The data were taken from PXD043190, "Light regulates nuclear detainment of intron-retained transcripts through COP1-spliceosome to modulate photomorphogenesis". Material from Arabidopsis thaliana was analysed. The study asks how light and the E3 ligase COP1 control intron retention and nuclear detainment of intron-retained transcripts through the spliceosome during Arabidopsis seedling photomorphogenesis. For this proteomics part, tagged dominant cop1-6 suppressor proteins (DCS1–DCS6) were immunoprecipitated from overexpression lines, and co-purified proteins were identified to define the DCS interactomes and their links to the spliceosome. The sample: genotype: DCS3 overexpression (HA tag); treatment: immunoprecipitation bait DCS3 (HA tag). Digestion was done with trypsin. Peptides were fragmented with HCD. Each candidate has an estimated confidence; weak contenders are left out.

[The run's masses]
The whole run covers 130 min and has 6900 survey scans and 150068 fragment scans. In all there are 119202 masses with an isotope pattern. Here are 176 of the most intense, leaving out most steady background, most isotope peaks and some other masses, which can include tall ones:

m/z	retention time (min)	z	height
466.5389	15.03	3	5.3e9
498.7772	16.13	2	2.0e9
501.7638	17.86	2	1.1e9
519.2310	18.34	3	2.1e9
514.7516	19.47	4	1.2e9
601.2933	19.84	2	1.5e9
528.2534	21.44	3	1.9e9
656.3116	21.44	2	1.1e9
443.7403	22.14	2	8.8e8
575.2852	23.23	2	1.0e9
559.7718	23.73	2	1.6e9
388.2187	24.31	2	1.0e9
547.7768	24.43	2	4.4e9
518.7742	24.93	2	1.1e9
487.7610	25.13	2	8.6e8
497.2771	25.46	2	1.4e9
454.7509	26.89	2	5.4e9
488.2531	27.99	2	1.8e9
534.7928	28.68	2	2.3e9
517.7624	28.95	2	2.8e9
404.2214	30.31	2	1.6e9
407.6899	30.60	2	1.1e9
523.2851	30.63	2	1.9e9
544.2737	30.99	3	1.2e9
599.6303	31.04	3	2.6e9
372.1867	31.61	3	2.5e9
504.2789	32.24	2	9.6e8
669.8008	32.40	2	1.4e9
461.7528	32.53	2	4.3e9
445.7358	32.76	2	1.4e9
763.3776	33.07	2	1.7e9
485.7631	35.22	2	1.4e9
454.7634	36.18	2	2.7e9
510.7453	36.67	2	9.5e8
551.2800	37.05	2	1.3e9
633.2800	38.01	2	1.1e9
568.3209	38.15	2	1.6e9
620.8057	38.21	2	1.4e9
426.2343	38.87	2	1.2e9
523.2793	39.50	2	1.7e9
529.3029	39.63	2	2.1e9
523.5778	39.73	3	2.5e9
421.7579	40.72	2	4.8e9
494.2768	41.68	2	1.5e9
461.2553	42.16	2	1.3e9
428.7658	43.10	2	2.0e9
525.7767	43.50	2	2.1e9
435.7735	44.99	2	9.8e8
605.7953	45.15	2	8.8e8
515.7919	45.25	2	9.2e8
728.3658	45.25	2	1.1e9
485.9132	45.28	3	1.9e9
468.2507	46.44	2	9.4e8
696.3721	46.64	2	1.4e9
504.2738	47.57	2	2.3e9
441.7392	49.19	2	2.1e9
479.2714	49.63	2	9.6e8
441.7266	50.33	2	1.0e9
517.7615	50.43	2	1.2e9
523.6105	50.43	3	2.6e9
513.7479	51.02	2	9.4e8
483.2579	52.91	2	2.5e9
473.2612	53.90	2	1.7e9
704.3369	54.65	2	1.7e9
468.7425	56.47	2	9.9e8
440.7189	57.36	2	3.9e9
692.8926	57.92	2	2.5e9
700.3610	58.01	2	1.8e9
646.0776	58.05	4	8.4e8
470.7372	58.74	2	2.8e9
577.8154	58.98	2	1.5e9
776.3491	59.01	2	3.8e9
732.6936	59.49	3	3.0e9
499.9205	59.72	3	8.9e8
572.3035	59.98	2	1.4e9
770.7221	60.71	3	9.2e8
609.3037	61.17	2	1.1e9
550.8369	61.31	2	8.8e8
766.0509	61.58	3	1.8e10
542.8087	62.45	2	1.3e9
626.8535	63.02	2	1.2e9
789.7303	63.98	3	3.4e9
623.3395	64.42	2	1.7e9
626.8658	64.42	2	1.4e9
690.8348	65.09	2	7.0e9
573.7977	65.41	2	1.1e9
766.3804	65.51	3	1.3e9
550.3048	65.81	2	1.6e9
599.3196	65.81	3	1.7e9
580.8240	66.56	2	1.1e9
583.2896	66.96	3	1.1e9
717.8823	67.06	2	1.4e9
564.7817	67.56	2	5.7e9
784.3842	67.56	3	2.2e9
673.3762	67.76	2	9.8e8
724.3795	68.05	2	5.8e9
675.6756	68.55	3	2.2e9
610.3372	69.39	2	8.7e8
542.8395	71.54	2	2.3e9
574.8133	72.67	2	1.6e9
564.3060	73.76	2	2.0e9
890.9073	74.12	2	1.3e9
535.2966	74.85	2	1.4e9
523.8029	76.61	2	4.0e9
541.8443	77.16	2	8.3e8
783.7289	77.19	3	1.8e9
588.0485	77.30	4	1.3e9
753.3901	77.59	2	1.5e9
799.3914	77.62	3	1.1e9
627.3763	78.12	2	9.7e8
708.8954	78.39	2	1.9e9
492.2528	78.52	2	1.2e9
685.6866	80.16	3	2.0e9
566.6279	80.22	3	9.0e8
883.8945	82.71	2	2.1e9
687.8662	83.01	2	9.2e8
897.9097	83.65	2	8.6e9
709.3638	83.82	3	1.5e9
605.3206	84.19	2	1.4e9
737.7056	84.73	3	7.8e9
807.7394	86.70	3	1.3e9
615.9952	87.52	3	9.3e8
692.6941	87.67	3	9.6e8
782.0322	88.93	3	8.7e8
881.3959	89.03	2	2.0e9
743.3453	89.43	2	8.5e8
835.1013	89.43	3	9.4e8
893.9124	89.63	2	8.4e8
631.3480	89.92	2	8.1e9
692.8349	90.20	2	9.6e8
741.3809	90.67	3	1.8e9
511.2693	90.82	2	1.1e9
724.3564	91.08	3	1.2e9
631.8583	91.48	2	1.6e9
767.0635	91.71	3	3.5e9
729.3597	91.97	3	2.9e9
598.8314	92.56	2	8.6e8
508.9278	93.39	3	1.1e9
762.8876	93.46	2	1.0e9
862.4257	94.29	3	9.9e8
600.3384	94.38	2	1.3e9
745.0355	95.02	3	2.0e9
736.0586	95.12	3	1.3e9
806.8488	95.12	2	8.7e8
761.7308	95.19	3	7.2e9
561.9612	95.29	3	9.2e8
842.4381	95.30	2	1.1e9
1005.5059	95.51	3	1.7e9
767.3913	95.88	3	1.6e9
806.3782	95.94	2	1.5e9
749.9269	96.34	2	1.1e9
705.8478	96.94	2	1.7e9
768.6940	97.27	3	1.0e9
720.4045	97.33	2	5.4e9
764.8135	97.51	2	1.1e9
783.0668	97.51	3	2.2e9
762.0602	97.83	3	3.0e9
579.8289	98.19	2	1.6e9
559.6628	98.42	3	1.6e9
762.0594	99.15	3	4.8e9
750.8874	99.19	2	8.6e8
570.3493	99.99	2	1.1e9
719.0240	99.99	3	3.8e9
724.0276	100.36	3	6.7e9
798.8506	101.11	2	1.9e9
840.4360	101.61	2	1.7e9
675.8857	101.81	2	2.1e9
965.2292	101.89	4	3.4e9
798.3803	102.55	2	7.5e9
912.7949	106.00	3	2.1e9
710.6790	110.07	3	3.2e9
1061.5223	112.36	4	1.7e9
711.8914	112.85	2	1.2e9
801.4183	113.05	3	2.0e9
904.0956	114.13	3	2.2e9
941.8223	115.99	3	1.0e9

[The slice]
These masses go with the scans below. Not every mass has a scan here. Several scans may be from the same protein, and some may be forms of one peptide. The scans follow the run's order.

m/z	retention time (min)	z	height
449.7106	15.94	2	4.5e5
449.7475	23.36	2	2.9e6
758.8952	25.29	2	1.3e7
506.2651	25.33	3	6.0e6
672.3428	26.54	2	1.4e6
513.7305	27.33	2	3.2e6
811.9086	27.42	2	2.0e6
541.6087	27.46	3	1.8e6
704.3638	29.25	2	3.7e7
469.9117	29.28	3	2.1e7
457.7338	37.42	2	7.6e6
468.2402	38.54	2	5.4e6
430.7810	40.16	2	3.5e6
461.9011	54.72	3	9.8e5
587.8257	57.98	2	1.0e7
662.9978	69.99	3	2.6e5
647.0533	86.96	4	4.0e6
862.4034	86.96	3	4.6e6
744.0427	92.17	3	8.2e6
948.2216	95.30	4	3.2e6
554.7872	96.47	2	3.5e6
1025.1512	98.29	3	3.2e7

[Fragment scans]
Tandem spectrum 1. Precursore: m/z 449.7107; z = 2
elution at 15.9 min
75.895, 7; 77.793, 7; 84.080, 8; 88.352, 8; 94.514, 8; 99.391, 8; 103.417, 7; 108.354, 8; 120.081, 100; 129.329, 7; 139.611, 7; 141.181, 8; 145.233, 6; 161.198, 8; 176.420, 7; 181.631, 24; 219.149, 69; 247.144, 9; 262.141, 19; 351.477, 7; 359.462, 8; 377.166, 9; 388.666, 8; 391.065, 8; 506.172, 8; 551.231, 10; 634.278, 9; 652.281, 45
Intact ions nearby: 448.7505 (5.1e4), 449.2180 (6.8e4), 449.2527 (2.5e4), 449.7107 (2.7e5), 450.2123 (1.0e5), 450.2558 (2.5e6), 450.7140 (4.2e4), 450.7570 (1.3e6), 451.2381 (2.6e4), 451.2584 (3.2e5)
Peptide: FVTSSDDK
Confidence: probable, 95%
Source protein: Pre-mRNA-processing factor 17 (Q9XIJ3)
What each peak is: immonium K-NH3 84.080 | immonium F 120.081 | a2 219.149 | b2 247.144 | y2 262.141 | y3 377.166 | y5 551.231 | y6-H2O 634.278 | y6 652.281

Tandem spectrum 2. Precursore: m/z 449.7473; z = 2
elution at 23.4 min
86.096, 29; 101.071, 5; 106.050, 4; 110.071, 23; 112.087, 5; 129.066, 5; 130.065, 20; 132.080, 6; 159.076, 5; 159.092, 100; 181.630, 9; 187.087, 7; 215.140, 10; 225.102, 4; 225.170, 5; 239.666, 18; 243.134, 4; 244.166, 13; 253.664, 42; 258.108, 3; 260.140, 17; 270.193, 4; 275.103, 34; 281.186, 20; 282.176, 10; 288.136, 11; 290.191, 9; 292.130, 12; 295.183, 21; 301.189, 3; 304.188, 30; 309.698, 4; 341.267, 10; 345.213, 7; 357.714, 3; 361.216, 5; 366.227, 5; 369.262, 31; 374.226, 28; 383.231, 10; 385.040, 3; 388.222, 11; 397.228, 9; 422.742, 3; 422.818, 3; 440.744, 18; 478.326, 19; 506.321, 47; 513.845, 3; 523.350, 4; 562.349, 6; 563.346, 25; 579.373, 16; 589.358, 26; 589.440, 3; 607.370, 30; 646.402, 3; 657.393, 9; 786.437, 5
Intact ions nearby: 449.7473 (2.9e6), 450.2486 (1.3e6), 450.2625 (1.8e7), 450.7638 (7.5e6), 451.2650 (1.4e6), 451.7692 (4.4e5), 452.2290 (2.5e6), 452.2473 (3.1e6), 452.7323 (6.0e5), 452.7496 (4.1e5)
Peptide: RLVHTWS
Confidence: probable, 90%
Source protein: Pre-mRNA-processing factor 17 (Q9XIJ3)
What each peak is: immonium L/I 86.096 | y1 106.050 | immonium H 110.071 | immonium R-NH3 112.087 | immonium W 159.092 | b4++ 253.664 | int TW-CO 260.140 | b2 270.193 | int TW 288.136 | y2 292.130 | b5-H2O++ 295.183 | b5++ 304.188 | a3 341.267 | b3 369.262 | b6-H2O++ 388.222 | b6++ 397.228 | p-H2O++ 440.744 | a4 478.326 | b4 506.321 | a5 579.373 | b5-H2O 589.358 | b5 607.370

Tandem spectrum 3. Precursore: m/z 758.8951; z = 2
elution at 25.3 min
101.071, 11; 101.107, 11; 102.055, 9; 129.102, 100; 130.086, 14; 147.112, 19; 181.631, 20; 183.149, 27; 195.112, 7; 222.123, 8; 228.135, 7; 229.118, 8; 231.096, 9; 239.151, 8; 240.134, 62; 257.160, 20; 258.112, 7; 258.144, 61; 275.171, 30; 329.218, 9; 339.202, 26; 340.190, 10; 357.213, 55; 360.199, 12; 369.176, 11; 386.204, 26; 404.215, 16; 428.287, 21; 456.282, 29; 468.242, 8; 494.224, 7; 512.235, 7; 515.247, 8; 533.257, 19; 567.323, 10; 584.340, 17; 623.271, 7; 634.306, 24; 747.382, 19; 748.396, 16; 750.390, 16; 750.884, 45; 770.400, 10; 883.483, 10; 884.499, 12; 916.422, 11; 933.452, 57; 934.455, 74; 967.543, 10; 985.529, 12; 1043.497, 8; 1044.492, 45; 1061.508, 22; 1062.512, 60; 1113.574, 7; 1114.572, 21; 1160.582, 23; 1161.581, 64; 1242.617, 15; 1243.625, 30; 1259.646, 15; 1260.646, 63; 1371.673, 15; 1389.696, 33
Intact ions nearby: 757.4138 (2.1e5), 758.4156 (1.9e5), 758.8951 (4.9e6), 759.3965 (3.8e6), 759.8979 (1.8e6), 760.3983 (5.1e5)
Peptide: KEVVQGELTEEQK
Confidence: secure, 99%
Source protein: Pre-mRNA-processing factor 17 (Q9XIJ3)
What each peak is: immonium Q 101.071 | a1 101.107 | immonium E 102.055 | y1-H2O 129.102 | y1-NH3 130.086 | y1 147.112 | int VQ 228.135 | int EV 229.118 | int TE 231.096 | b2-H2O 240.134 | y2-H2O 257.160 | b2 258.144 | y2 275.171 | a3 329.218 | b3-H2O 339.202 | b3-NH3 340.190 | b3 357.213 | y3-H2O 386.204 | y3 404.215 | a4 428.287 | b4 456.282 | y4-H2O 515.247 | y4 533.257 | b5 584.340 | y5 634.306 | y6 747.382 | p-NH3++ 750.390 | b7 770.400 | b8 883.483 | y8-NH3 916.422 | y8 933.452 | y9-H2O 1043.497 | y9-NH3 1044.492 | y9 1061.508 | b10 1113.574 | y10 1160.582 | b11 1242.617 | y11 1259.646 | y12-NH3 1371.673

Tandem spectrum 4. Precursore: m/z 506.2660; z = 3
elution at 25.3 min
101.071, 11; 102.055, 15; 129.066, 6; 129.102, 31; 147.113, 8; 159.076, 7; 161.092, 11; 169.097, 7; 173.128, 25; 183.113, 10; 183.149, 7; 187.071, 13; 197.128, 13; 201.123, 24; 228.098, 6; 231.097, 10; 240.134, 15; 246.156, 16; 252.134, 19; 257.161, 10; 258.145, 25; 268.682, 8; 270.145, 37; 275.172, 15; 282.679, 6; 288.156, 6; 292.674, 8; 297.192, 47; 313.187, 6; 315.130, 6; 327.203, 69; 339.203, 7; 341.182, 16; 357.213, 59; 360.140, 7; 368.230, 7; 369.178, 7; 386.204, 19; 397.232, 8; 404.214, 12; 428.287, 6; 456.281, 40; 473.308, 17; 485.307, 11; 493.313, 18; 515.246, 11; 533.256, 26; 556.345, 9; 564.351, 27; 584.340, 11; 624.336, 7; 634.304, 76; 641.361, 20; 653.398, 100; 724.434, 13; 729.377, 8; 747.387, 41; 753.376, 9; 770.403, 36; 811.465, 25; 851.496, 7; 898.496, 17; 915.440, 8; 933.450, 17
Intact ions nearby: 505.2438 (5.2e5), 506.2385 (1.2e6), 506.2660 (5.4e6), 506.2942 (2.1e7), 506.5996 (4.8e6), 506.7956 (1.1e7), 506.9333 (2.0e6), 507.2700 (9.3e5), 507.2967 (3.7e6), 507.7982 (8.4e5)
Same neutral mass as scan 3, at another charge and at about the same time. Recurring here: that scan's b7, y1, y2, y3, y4, y5, y6 and y8.
Peptide: KEVVQGELTEEQK
Confidence: secure, 99%
Source protein: Pre-mRNA-processing factor 17 (Q9XIJ3)
What each peak is: immonium Q 101.071 | immonium E 102.055 | y1-H2O 129.102 | y1 147.113 | b2-H2O 240.134 | y2-H2O 257.161 | b2 258.145 | y2 275.172 | b5++ 292.674 | int QGE 315.130 | int VVQ 327.203 | b3-H2O 339.203 | b3 357.213 | int TEE 360.140 | y3-H2O 386.204 | y3 404.214 | a4 428.287 | b4 456.281 | y4-H2O 515.246 | y4 533.256 | b5 584.340 | b6-NH3 624.336 | y5 634.304 | b6 641.361 | y6-H2O 729.377 | y6 747.387 | b7-NH3 753.376 | b7 770.403 | y8-H2O 915.440 | y8 933.450
Likely co-fragmented peptide: LSSAPAKPVAA, charge 2, m/z 506.29; its peaks: y2 161.092 | b2 201.123 | b3 288.156 | y5 485.307 | y6 556.345 | y7 653.398 | y8 724.434 | y9 811.465 | b9 851.496 | y10 898.496

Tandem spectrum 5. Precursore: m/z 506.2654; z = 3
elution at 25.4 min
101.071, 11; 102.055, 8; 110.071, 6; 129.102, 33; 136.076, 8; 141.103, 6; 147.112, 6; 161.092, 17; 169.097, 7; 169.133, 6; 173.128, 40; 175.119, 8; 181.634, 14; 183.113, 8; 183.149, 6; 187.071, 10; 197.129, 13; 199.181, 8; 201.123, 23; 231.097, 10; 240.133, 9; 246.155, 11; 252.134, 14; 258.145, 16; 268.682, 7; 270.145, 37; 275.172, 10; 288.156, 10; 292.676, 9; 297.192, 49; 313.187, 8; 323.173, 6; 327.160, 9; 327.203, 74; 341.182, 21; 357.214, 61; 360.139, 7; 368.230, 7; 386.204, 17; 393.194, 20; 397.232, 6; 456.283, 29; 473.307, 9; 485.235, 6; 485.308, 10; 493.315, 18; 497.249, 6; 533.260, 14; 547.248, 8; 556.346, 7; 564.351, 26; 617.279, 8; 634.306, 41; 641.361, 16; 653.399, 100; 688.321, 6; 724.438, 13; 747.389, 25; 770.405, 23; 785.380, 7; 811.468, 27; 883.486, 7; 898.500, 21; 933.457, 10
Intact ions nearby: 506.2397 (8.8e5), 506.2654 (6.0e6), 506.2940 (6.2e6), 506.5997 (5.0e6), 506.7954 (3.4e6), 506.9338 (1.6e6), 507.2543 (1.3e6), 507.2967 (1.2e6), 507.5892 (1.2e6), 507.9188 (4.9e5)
Same neutral mass as scan 3, at another charge and at about the same time. The peaks in common include that scan's b7, b8, y1, y2, y4, y5, y6 and y8.
Peptide: KEVVQGELTEEQK
Confidence: secure, 99%
Source protein: Pre-mRNA-processing factor 17 (Q9XIJ3)
What each peak is: immonium Q 101.071 | immonium E 102.055 | y1-H2O 129.102 | y1 147.112 | b2-H2O 240.133 | b2 258.145 | y2 275.172 | b5++ 292.676 | int VVQ 327.203 | b3 357.214 | int TEE 360.139 | y3-H2O 386.204 | b4 456.283 | y4 533.260 | y5-NH3 617.279 | y5 634.306 | b6 641.361 | y6 747.389 | b7 770.405 | b8 883.486 | y8 933.457
Likely co-fragmented peptide: LSSAPAKPVAA, charge 2, m/z 506.29; its peaks: y2 161.092 | b2 201.123 | b3 288.156 | y5 485.308 | y6 556.346 | y7 653.399 | y8 724.438 | y9 811.468 | y10 898.500

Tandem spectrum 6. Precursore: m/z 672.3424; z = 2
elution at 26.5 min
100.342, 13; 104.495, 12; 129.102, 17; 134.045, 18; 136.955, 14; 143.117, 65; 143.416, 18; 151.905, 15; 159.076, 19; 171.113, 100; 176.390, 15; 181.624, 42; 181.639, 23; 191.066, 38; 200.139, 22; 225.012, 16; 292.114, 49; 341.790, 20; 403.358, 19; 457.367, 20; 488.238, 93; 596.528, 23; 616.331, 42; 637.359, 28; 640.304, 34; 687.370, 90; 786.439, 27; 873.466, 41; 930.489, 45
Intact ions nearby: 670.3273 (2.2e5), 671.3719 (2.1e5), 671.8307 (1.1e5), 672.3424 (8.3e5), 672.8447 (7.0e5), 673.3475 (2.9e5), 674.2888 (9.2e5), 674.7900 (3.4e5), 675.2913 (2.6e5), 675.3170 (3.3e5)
Peptide: VAENGSVAKPVTGD
Confidence: secure, 99%
Source protein: YTH domain-containing protein ECT2 (ECT2, Q9LJE5)
What each peak is: y1 134.045 | a2 143.117 | int TG 159.076 | b2 171.113 | y2 191.066 | int AK 200.139 | y3 292.114 | y5 488.238 | y6 616.331 | b7-NH3 640.304 | y7 687.370 | y8 786.439 | y9 873.466 | y10 930.489

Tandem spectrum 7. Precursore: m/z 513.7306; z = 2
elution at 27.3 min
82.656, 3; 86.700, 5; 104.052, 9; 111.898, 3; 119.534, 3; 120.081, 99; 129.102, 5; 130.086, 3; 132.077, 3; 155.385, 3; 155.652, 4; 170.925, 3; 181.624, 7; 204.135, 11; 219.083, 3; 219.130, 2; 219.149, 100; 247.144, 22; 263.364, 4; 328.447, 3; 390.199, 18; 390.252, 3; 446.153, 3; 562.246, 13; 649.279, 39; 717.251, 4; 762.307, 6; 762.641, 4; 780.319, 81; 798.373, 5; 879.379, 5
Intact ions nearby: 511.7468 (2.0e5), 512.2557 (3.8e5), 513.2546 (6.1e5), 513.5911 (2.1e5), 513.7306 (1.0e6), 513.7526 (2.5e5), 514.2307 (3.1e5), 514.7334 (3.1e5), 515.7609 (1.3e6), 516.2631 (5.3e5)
Peptide: FVMSGDGEGK
Confidence: secure, 99%
Source protein: Pre-mRNA-processing factor 17 (Q9XIJ3)
What each peak is: immonium M 104.052 | immonium F 120.081 | y1-H2O 129.102 | y1-NH3 130.086 | y2 204.135 | a2 219.149 | b2 247.144 | y4 390.199 | y6 562.246 | y7 649.279 | y8-H2O 762.307 | y8 780.319 | y9 879.379

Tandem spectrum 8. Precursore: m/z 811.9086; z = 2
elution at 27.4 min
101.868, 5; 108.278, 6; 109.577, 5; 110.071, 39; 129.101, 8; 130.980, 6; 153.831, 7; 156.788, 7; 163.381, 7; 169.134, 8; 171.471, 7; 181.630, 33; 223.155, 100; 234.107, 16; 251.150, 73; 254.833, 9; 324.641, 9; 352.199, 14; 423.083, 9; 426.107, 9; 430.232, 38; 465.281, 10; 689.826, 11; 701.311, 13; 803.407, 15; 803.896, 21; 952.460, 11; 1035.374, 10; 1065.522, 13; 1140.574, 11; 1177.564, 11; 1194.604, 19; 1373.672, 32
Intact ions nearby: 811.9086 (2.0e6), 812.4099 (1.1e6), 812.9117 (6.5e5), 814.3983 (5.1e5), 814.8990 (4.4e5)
Peptide: HITLENNENKPVTN
Confidence: favoured, 80%
Source protein: YTH domain-containing protein ECT2 (ECT2, Q9LJE5) (or a close relative), if the peptide is right
What each peak is: immonium H 110.071 | a2 223.155 | y2 234.107 | b2 251.150 | b3 352.199 | y4 430.232 | b4 465.281 | p-NH3++ 803.407

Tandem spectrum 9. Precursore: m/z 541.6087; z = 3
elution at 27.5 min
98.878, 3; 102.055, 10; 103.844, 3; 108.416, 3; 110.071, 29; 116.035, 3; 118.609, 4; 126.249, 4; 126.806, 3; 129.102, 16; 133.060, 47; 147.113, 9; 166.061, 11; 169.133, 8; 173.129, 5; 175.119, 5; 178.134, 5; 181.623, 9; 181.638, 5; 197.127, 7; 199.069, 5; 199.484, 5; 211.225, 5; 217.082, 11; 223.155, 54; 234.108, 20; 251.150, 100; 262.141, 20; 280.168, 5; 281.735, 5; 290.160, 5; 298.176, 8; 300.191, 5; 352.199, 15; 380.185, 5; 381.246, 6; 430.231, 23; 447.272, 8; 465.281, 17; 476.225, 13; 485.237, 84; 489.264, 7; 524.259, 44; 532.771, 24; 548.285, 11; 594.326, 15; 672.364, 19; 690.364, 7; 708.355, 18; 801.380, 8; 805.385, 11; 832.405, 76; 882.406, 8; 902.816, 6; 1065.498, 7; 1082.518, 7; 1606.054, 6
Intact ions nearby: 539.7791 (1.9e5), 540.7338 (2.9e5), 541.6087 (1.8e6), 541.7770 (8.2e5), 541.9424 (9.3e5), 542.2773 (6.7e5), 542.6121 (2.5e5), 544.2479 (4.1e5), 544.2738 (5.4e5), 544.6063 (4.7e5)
Peptide: HITLENNENKPVTN
Confidence: secure, 99%
Source protein: YTH domain-containing protein ECT2 (ECT2, Q9LJE5) (or a close relative)
What each peak is: immonium E 102.055 | immonium H 110.071 | y1-NH3 116.035 | y1 133.060 | int PV-CO 169.133 | int PV 197.127 | y2-NH3 217.082 | a2 223.155 | y2 234.108 | b2 251.150 | int PVT-H2O 280.168 | int PVT 298.176 | b3 352.199 | y4 430.231 | b4-H2O 447.272 | b4 465.281 | b8++ 476.225 | b5 594.326 | y6 672.364 | b6-H2O 690.364 | b6 708.355 | b7-NH3 805.385 | b9 1065.498

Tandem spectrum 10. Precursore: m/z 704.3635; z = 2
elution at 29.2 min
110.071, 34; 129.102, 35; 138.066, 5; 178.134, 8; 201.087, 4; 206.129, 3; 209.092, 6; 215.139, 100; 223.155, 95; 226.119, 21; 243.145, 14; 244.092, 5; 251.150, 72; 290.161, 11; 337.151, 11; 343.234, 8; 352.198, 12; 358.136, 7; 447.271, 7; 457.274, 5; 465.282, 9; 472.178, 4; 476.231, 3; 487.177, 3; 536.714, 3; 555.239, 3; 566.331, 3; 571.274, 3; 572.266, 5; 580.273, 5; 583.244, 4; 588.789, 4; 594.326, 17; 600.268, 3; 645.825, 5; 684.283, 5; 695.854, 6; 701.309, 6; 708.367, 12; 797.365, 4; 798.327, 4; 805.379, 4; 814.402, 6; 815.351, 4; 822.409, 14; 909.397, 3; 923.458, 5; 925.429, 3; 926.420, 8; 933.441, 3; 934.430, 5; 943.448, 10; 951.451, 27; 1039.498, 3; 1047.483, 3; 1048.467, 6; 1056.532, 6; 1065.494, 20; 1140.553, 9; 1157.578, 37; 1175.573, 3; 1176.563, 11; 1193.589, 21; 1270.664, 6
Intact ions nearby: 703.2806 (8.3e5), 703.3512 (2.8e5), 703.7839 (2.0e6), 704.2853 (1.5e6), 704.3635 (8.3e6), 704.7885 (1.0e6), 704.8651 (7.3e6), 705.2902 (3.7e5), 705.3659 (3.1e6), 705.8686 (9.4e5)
Against scan 9, the neutral mass is about 215.09 Da lighter. The peaks in common include that scan's b2, b3, b4, b5, b6, b8++ and b9. Moved by the same mass: scan 9's y4 to 215.139 (y2 here), y6 to 457.274 (y4 here).
Peptide: HITLENNENKPV
Confidence: secure, 99%
Source protein: YTH domain-containing protein ECT2 (ECT2, Q9LJE5) (or a close relative)
What each peak is: immonium H 110.071 | y2 215.139 | a2 223.155 | int NK 243.145 | int EN 244.092 | b2 251.150 | y3 343.234 | b3 352.198 | int ENN 358.136 | b4-H2O 447.271 | y4 457.274 | b4 465.282 | int NNEN 472.178 | b8++ 476.231 | int ENNE 487.177 | a5 566.331 | b10-NH3++ 588.789 | b5 594.326 | b11++ 645.825 | p-NH3++ 695.854 | b6 708.367 | b7-NH3 805.379 | y7 814.402 | b7 822.409 | a8 923.458 | y8-H2O 925.429 | y8-NH3 926.420 | b8-H2O 933.441 | b8-NH3 934.430 | y8 943.448 | b8 951.451 | y9-NH3 1039.498 | b9-H2O 1047.483 | b9-NH3 1048.467 | y9 1056.532 | b9 1065.494 | y10-NH3 1140.553 | y10 1157.578 | b10-H2O 1175.573 | b10-NH3 1176.563 | b10 1193.589 | y11 1270.664

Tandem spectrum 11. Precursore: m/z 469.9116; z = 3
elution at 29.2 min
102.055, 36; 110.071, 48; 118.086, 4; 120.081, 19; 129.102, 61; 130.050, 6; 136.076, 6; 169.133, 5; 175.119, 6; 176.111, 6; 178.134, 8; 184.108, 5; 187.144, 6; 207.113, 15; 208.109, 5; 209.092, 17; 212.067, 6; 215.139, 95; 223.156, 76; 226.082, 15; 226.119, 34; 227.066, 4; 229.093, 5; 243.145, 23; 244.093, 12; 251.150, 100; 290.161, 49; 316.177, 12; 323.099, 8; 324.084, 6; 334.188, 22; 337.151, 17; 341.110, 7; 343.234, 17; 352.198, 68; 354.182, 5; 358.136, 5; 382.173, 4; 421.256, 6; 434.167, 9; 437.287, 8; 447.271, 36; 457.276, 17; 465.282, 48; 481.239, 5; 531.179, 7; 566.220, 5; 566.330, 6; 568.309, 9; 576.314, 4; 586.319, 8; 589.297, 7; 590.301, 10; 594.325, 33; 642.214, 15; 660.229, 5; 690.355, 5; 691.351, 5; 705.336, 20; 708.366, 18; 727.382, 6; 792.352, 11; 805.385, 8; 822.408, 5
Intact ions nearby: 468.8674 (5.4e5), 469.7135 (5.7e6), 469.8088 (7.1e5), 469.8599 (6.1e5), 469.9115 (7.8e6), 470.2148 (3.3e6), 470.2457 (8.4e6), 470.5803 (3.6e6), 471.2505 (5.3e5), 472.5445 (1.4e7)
Same neutral mass as scan 10, in a different charge state and at about the same time. Recurring here: scan 10's b3, b4, b5, b6, b7, y2, y3 and y4.
Peptide: HITLENNENKPV
Confidence: secure, 99%
Source protein: YTH domain-containing protein ECT2 (ECT2, Q9LJE5) (or a close relative)
What each peak is: immonium E 102.055 | immonium H 110.071 | y1 118.086 | y2 215.139 | a2 223.156 | int EN-H2O 226.082 | int NN 229.093 | int NK 243.145 | int EN 244.093 | b2 251.150 | b3-H2O 334.188 | y3 343.234 | b3 352.198 | int ENN 358.136 | a4 437.287 | b4-H2O 447.271 | y4 457.276 | b4 465.282 | a5 566.330 | y5-H2O 568.309 | b5-H2O 576.314 | y5 586.319 | b5 594.325 | b6-H2O 690.355 | b6 708.366 | b7-NH3 805.385 | b7 822.408

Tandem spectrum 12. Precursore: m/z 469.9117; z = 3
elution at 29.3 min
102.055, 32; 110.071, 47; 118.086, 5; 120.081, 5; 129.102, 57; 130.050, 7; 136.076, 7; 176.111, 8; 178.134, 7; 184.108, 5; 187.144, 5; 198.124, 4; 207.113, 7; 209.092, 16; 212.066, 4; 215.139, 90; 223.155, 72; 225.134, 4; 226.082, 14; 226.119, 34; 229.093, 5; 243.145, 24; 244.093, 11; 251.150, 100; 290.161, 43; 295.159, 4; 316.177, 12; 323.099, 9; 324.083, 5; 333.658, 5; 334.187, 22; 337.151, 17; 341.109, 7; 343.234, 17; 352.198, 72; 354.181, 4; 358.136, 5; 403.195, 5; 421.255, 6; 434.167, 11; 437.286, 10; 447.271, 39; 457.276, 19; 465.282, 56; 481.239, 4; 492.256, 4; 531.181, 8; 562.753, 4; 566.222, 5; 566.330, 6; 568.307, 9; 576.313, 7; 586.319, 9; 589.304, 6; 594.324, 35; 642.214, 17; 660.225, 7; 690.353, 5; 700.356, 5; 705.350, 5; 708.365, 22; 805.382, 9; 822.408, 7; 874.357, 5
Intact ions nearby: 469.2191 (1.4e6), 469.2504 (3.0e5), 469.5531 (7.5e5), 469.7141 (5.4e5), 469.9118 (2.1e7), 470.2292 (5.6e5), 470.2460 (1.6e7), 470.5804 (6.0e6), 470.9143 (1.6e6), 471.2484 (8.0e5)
The same precursor as scan 11 and at about the same time. Shared peaks include scan 11's b5, b6, b7, y1, y2, y3, y4 and y5.
Peptide: HITLENNENKPV
Confidence: secure, 99%
Source protein: YTH domain-containing protein ECT2 (ECT2, Q9LJE5) (or a close relative)
What each peak is: immonium E 102.055 | immonium H 110.071 | y1 118.086 | y2 215.139 | a2 223.155 | int EN-H2O 226.082 | int NN 229.093 | int NK 243.145 | int EN 244.093 | b2 251.150 | b3-H2O 334.187 | y3 343.234 | b3 352.198 | int ENN 358.136 | b7-NH3++ 403.195 | a4 437.286 | b4-H2O 447.271 | y4 457.276 | b4 465.282 | a5 566.330 | y5-H2O 568.307 | b5-H2O 576.313 | y5 586.319 | b5 594.324 | b6-H2O 690.353 | y6 700.356 | b6 708.365 | b7-NH3 805.382 | b7 822.408

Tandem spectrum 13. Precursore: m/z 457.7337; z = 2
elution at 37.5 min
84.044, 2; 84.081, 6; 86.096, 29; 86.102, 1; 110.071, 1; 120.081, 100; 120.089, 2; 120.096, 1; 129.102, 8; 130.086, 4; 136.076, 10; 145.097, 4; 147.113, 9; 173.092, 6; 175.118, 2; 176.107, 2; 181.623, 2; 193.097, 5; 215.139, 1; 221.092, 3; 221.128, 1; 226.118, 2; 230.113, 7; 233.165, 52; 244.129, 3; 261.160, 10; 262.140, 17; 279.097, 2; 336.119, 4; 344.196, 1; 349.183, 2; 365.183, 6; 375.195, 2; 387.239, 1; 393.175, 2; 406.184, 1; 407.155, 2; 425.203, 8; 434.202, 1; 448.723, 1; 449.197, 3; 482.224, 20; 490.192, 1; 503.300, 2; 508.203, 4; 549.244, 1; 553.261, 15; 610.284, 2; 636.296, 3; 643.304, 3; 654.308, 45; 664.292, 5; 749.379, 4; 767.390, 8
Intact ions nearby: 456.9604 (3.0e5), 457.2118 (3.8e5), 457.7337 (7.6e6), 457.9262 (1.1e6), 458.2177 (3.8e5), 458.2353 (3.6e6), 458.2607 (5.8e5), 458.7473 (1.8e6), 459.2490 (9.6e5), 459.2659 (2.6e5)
Peptide: FLTAGYDK
Confidence: secure, 99%
Source protein: Pre-mRNA-processing factor 17 (Q9XIJ3)
What each peak is: immonium K-NH3 84.081 | immonium L/I 86.096 | immonium F 120.081 | y1-H2O 129.102 | y1-NH3 130.086 | immonium Y 136.076 | int TA-CO 145.097 | y1 147.113 | int TA 173.092 | int GY-CO 193.097 | int LT 215.139 | int GY 221.092 | int TAG 230.113 | a2 233.165 | y2-H2O 244.129 | b2 261.160 | y2 262.140 | int YD 279.097 | int GYD 336.119 | b3-H2O 344.196 | y7-H2O++ 375.195 | int TAGY 393.175 | int AGYD 407.155 | y3 425.203 | y4 482.224 | y5 553.261 | y6-H2O 636.296 | y6 654.308 | y7-H2O 749.379 | y7 767.390

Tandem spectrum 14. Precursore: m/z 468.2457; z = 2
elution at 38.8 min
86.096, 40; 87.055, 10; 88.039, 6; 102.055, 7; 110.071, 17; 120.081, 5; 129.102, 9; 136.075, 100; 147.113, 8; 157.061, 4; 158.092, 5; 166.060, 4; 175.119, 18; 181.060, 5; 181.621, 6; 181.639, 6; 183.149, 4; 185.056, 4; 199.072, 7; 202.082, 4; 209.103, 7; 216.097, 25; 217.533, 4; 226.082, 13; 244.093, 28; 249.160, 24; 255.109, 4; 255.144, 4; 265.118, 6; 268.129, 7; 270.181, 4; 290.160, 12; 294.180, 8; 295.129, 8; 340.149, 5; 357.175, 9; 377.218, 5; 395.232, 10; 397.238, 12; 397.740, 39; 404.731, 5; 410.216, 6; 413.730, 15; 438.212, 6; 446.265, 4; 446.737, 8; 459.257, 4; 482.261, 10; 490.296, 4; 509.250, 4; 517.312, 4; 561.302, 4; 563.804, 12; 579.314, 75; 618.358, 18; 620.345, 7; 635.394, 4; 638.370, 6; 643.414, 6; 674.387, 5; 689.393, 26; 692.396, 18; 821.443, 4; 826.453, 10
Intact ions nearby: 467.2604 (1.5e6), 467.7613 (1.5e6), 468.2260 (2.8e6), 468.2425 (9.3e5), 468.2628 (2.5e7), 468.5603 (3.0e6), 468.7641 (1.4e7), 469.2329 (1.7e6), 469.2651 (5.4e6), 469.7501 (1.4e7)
Peptide: NELPSTFK
Confidence: secure, 99%
Source protein: Glucomannan 4-beta-mannosyltransferase 9 (CSLA9, Q9LZR3) (or a close relative)
What each peak is: immonium L/I 86.096 | a1 87.055 | immonium E 102.055 | immonium F 120.081 | y1-H2O 129.102 | y1 147.113 | a2 216.097 | b2-H2O 226.082 | b2 244.093 | y5++ 290.160 | y2 294.180 | b3-NH3 340.149 | b3 357.175 | y3-H2O 377.218 | y3 395.232 | y4 482.261 | y5-H2O 561.302 | y5 579.314 | y6-H2O 674.387 | y6 692.396 | y7 821.443

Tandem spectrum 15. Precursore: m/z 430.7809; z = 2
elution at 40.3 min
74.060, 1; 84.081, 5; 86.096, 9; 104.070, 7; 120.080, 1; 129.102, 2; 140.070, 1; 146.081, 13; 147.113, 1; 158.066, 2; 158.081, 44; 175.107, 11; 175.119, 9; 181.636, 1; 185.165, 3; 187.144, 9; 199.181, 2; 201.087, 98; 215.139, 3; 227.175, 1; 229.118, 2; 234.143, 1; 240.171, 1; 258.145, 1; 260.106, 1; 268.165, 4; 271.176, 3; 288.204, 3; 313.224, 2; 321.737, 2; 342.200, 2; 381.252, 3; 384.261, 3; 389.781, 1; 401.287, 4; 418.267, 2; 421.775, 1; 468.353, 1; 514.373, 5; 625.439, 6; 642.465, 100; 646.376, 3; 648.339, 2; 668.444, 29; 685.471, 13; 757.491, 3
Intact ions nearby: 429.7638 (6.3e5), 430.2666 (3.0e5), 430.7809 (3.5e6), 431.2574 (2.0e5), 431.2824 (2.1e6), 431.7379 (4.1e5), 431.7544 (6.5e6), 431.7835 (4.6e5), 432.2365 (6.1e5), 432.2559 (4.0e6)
Peptide: not identified

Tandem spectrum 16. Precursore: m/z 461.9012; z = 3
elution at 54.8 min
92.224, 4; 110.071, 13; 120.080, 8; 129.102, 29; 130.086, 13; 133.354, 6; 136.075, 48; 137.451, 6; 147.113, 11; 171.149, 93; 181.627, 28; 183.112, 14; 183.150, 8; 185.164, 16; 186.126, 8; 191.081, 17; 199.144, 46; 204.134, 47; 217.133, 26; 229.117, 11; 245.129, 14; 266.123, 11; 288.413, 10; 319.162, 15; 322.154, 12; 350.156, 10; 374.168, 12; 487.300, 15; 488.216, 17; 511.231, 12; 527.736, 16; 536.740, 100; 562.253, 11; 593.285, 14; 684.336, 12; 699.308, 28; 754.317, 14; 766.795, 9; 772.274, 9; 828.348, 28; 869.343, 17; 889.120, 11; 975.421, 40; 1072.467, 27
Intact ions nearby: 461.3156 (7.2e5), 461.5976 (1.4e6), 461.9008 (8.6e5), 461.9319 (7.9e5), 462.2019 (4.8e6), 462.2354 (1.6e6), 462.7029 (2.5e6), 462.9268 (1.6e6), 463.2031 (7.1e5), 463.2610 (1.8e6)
Peptide: VVLPFEHQDDGK
Confidence: secure, 99%
Source protein: Elongator complex protein 5 (ELP5, F4IQJ2)
What each peak is: immonium H 110.071 | immonium F 120.080 | y1-H2O 129.102 | y1-NH3 130.086 | y1 147.113 | a2 171.149 | y2-H2O 186.126 | b2 199.144 | y2 204.134 | int PF-CO 217.133 | int PF 245.129 | y3 319.162 | y6++ 350.156 | y8++ 488.216 | int PFEH 511.231 | y9-H2O++ 527.736 | y9++ 536.740 | y5 562.253 | y10++ 593.285 | y6 699.308 | int PFEHQD 754.317 | y7 828.348 | y8 975.421 | y9 1072.467

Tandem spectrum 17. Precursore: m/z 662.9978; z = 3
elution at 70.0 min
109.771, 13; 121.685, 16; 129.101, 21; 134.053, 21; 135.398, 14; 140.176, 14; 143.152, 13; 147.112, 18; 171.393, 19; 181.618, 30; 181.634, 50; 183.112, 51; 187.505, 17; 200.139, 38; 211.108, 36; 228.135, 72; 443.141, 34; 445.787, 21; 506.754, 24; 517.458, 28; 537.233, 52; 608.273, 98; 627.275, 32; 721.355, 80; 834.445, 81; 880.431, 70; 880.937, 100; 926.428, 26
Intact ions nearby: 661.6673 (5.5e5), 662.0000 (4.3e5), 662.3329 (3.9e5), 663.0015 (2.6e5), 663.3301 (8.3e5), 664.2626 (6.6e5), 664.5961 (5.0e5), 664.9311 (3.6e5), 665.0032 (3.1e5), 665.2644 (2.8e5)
Peptide: LNPDDDKQNILLAGMSDK
Confidence: probable, 90%
Source protein: Pre-mRNA-processing factor 17 (Q9XIJ3)
What each peak is: y1-H2O 129.101 | y1 147.112 | a2 200.139 | b2-NH3 211.108 | b2 228.135 | int PDDD 443.141 | y5 537.233 | y6 608.273 | y7 721.355 | y8 834.445 | y16++ 880.431 | y16++ M+1 880.937 | b8 926.428

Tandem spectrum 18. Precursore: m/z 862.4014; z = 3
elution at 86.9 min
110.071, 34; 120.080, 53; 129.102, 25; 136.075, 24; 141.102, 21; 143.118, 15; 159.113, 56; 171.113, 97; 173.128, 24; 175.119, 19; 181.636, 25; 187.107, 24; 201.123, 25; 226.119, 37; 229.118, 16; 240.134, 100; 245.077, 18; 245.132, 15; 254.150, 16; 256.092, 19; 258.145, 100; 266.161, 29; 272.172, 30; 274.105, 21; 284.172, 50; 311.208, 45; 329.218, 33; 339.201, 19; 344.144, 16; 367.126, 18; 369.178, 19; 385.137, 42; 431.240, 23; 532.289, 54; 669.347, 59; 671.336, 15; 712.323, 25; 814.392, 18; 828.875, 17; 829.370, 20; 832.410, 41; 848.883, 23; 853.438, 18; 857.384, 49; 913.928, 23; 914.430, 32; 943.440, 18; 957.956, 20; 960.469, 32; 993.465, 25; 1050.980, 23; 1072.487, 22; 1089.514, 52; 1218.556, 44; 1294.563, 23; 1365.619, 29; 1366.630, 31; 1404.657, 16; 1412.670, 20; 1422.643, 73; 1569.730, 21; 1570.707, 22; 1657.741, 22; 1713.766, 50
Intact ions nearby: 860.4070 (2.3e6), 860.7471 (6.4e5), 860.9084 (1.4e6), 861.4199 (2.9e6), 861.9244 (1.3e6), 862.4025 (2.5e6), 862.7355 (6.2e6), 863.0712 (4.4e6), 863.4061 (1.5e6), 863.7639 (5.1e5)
Peptide: LGSVEDASIGSFGFEEQYHTFHK
Confidence: secure, 99%
Source protein: Pre-mRNA-processing factor 17 (Q9XIJ3)
What each peak is: immonium H 110.071 | immonium F 120.080 | y1-H2O 129.102 | immonium Y 136.075 | a2 143.118 | int SV-CO 159.113 | b2 171.113 | int SI-CO 173.128 | int SV 187.107 | int SI 201.123 | int VE 229.118 | b3-H2O 240.134 | int ED 245.077 | int DAS-H2O 256.092 | b3 258.145 | y2-H2O 266.161 | int DAS 274.105 | y2 284.172 | b4-H2O 339.201 | int VED 344.144 | y3 431.240 | y4 532.289 | y5 669.347 | y13++ 828.875 | y13++ M+1 829.370 | y6 832.410 | y14++ 857.384 | y15++ 913.928 | y15++ M+1 914.430 | y7-NH3 943.440 | y7 960.469 | y8-NH3 1072.487 | y8 1089.514 | y9 1218.556 | y10 1365.619 | y10 M+1 1366.630 | y11 1422.643 | y14 1713.766

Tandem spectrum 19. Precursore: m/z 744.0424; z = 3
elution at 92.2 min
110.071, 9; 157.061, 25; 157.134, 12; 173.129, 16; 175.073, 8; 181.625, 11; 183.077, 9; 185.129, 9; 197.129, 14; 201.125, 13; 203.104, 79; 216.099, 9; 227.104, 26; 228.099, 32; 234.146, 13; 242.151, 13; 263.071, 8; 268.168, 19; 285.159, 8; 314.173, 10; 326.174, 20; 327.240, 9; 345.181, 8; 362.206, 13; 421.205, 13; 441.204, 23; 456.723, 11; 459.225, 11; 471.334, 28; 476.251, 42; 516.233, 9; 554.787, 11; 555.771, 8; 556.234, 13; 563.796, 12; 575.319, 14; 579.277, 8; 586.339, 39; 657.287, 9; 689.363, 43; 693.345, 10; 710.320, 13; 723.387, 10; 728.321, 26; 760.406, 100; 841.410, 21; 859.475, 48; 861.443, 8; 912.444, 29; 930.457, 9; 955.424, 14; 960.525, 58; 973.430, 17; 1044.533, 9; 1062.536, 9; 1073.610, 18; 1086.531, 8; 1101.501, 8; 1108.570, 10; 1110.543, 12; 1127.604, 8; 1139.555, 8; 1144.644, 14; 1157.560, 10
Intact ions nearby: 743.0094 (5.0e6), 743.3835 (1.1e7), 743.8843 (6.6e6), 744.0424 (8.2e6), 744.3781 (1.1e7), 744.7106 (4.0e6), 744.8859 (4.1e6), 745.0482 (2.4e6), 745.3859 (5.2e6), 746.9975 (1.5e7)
Peptide: SSAPEVDDTALALTVANVNQSK
Confidence: secure, 99%
Source protein: Pre-mRNA-processing factor 17 (Q9XIJ3)
What each peak is: b2-H2O 157.061 | b2 175.073 | b3-H2O 228.099 | y2 234.146 | int VAN 285.159 | int PEV 326.174 | y6++ 345.181 | y3 362.206 | int PEVD 441.204 | y4-NH3 459.225 | y4 476.251 | int PEVDD 556.234 | y5 575.319 | y6 689.363 | y7 760.406 | y8 859.475 | b10-H2O 955.424 | y9 960.525 | b10 973.430 | y10 1073.610 | y11-NH3 1127.604 | y11 1144.644 | b12 1157.560

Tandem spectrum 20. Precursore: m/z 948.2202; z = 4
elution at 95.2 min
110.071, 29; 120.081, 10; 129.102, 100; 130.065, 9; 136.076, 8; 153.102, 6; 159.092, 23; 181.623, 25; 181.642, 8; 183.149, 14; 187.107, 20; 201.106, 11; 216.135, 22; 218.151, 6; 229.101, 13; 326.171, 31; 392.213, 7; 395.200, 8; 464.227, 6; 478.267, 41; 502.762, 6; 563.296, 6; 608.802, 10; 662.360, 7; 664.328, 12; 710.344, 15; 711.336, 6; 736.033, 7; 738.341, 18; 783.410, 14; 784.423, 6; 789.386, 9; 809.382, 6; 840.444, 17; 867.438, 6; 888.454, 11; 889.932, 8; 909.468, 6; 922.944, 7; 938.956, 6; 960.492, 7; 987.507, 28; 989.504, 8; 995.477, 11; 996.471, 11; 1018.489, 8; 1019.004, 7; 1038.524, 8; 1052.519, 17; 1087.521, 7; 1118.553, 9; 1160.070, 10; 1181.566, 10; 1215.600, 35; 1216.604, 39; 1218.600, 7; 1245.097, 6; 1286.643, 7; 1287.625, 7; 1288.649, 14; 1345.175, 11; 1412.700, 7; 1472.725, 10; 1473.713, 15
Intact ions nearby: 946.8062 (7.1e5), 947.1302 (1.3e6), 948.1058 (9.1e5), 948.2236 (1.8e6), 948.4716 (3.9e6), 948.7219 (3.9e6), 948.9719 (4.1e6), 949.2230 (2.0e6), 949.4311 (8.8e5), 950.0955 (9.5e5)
Peptide: SKPIDPTQHVVFYNPTHDQLWAPMFGPAHPYAK
Confidence: probable, 90%
Source protein: Pre-mRNA-processing factor 17 (Q9XIJ3)
What each peak is: immonium H 110.071 | immonium F 120.081 | y1-H2O 129.102 | immonium Y 136.076 | immonium W 159.092 | b2 216.135 | y2 218.151 | int PID 326.171 | y7++ 392.213 | int PTQH 464.227 | y4 478.267 | b9++ 502.762 | int PTQHV 563.296 | y7 783.410 | y8 840.444 | y9 987.507 | y10 1118.553 | y11 1215.600 | y11 M+1 1216.604 | y12 1286.643 | y13 1472.725

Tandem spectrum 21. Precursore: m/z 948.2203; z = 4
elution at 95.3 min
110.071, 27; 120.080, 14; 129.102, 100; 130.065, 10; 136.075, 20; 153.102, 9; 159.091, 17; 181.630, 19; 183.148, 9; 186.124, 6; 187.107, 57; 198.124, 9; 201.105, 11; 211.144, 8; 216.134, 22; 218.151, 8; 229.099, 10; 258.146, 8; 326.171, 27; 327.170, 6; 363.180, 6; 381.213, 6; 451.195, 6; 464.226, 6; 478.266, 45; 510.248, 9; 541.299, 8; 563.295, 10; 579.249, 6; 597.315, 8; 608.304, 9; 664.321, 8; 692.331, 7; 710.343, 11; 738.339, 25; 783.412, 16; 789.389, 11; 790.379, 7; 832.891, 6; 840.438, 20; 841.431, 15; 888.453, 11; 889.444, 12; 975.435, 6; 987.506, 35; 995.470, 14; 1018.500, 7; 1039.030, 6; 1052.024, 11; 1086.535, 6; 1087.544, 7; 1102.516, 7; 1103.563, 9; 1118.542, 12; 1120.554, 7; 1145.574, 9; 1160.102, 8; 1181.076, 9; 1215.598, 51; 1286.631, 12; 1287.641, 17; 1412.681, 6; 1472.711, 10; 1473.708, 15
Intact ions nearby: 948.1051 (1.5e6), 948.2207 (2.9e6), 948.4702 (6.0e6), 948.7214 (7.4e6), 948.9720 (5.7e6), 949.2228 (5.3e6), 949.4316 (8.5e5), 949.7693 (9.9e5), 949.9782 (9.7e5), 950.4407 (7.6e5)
Same precursor as scan 20 and at about the same time. Shared peaks include scan 20's y4, y7, y8, y9, y10, y11, y12 and y13.
Peptide: SKPIDPTQHVVFYNPTHDQLWAPMFGPAHPYAK
Confidence: probable, 90%
Source protein: Pre-mRNA-processing factor 17 (Q9XIJ3)
What each peak is: immonium H 110.071 | immonium F 120.080 | y1-H2O 129.102 | immonium Y 136.075 | immonium W 159.091 | b2-H2O 198.124 | b2 216.134 | y2 218.151 | int PID 326.171 | int GPAH 363.180 | y3 381.213 | int PTHD 451.195 | int PTQH 464.226 | y4 478.266 | b5 541.299 | int PTQHV 563.295 | int PTHDQ 579.249 | y11++ 608.304 | y7 783.412 | y8 840.438 | y9 987.506 | y10 1118.542 | y11 1215.598 | y12 1286.631 | y12 M+1 1287.641 | y13 1472.711 | y13 M+1 1473.708

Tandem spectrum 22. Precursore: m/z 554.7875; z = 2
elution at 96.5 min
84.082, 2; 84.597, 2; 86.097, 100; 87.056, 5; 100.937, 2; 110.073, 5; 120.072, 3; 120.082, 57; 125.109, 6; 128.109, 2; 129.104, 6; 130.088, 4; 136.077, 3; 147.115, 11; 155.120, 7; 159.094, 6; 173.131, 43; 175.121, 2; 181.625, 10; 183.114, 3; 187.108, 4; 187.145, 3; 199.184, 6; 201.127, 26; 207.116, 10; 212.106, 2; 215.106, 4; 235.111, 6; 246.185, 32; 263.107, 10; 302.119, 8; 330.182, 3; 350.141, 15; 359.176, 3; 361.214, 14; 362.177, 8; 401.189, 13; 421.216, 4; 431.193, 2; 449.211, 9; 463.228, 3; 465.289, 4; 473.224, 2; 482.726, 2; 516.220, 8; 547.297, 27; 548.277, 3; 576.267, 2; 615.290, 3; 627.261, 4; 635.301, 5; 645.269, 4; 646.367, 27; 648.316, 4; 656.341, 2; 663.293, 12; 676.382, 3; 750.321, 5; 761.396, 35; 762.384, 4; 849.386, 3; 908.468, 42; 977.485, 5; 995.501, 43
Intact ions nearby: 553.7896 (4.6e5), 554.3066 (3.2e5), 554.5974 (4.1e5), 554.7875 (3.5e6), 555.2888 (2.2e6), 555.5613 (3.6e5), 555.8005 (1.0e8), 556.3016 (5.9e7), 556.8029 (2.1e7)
Peptide: LSFDVWDVK
Confidence: secure, 99%
Source protein: Cytochrome b561 and DOMON domain-containing protein At4g12980 (At4g12980, Q9SV71)
What each peak is: immonium K-NH3 84.082 | immonium L/I 86.097 | immonium F 120.082 | y1-H2O 129.104 | y1-NH3 130.088 | y1 147.115 | immonium W 159.094 | a2 173.131 | b2-H2O 183.114 | b2 201.127 | int SF-CO 207.116 | int DV 215.106 | int SF 235.111 | y2 246.185 | int FD 263.107 | int WD 302.119 | int SFD 350.141 | y3 361.214 | int FDV 362.177 | int DVW 401.189 | int SFDV 449.211 | b4 463.228 | int DVWD 516.220 | y4 547.297 | y5 646.367 | y6 761.396 | y7 908.468 | y8-H2O 977.485 | y8 995.501

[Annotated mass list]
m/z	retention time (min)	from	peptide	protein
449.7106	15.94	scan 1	FVTSSDDK	Pre-mRNA-processing factor 17 (Q9XIJ3)
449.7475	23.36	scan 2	RLVHTWS	Pre-mRNA-processing factor 17 (Q9XIJ3)
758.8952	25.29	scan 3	KEVVQGELTEEQK	Pre-mRNA-processing factor 17 (Q9XIJ3)
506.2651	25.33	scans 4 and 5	KEVVQGELTEEQK	Pre-mRNA-processing factor 17 (Q9XIJ3)
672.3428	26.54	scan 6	VAENGSVAKPVTGD	ECT2
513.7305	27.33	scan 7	FVMSGDGEGK	Pre-mRNA-processing factor 17 (Q9XIJ3)
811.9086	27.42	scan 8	HITLENNENKPVTN (uncertain)	ECT2 (or a close relative), if the peptide is right
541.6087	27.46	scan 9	HITLENNENKPVTN	ECT2 (or a close relative)
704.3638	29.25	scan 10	HITLENNENKPV	ECT2 (or a close relative)
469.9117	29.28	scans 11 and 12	HITLENNENKPV	ECT2 (or a close relative)
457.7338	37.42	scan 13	FLTAGYDK	Pre-mRNA-processing factor 17 (Q9XIJ3)
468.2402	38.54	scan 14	NELPSTFK	CSLA9 (or a close relative)
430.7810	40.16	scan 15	unknown	-
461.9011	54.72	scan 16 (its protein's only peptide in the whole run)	VVLPFEHQDDGK	ELP5 (rests on one peptide)
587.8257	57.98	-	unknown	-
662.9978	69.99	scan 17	LNPDDDKQNILLAGMSDK	Pre-mRNA-processing factor 17 (Q9XIJ3)
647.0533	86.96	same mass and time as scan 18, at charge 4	LGSVEDASIGSFGFEEQYHTFHK	Pre-mRNA-processing factor 17 (Q9XIJ3)
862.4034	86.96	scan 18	LGSVEDASIGSFGFEEQYHTFHK	Pre-mRNA-processing factor 17 (Q9XIJ3)
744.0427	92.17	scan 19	SSAPEVDDTALALTVANVNQSK	Pre-mRNA-processing factor 17 (Q9XIJ3)
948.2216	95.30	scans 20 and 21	SKPIDPTQHVVFYNPTHDQLWAPMFGPAHPYAK	Pre-mRNA-processing factor 17 (Q9XIJ3)
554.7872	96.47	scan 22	LSFDVWDVK	At4g12980
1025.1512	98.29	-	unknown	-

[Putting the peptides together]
- Scans 1, 2, 3, 4, 5, 7, 13, 17, 18, 19, 20 and 21: 9 peptides of Pre-mRNA-processing factor 17 (Q9XIJ3). These scans cover residues 30-84, 96-118, 199-211, 273-279, 341-348, 375-392, 427-434 and 516-525 of its 616 residues.
- Scans 6, 9, 10, 11 and 12: 3 peptides of YTH domain-containing protein ECT2 (ECT2, Q9LJE5). These scans cover residues 547-560 and 648-661 of its 667 residues. 2 of the peptides could also come from a close relative. Scan 8 may belong here too.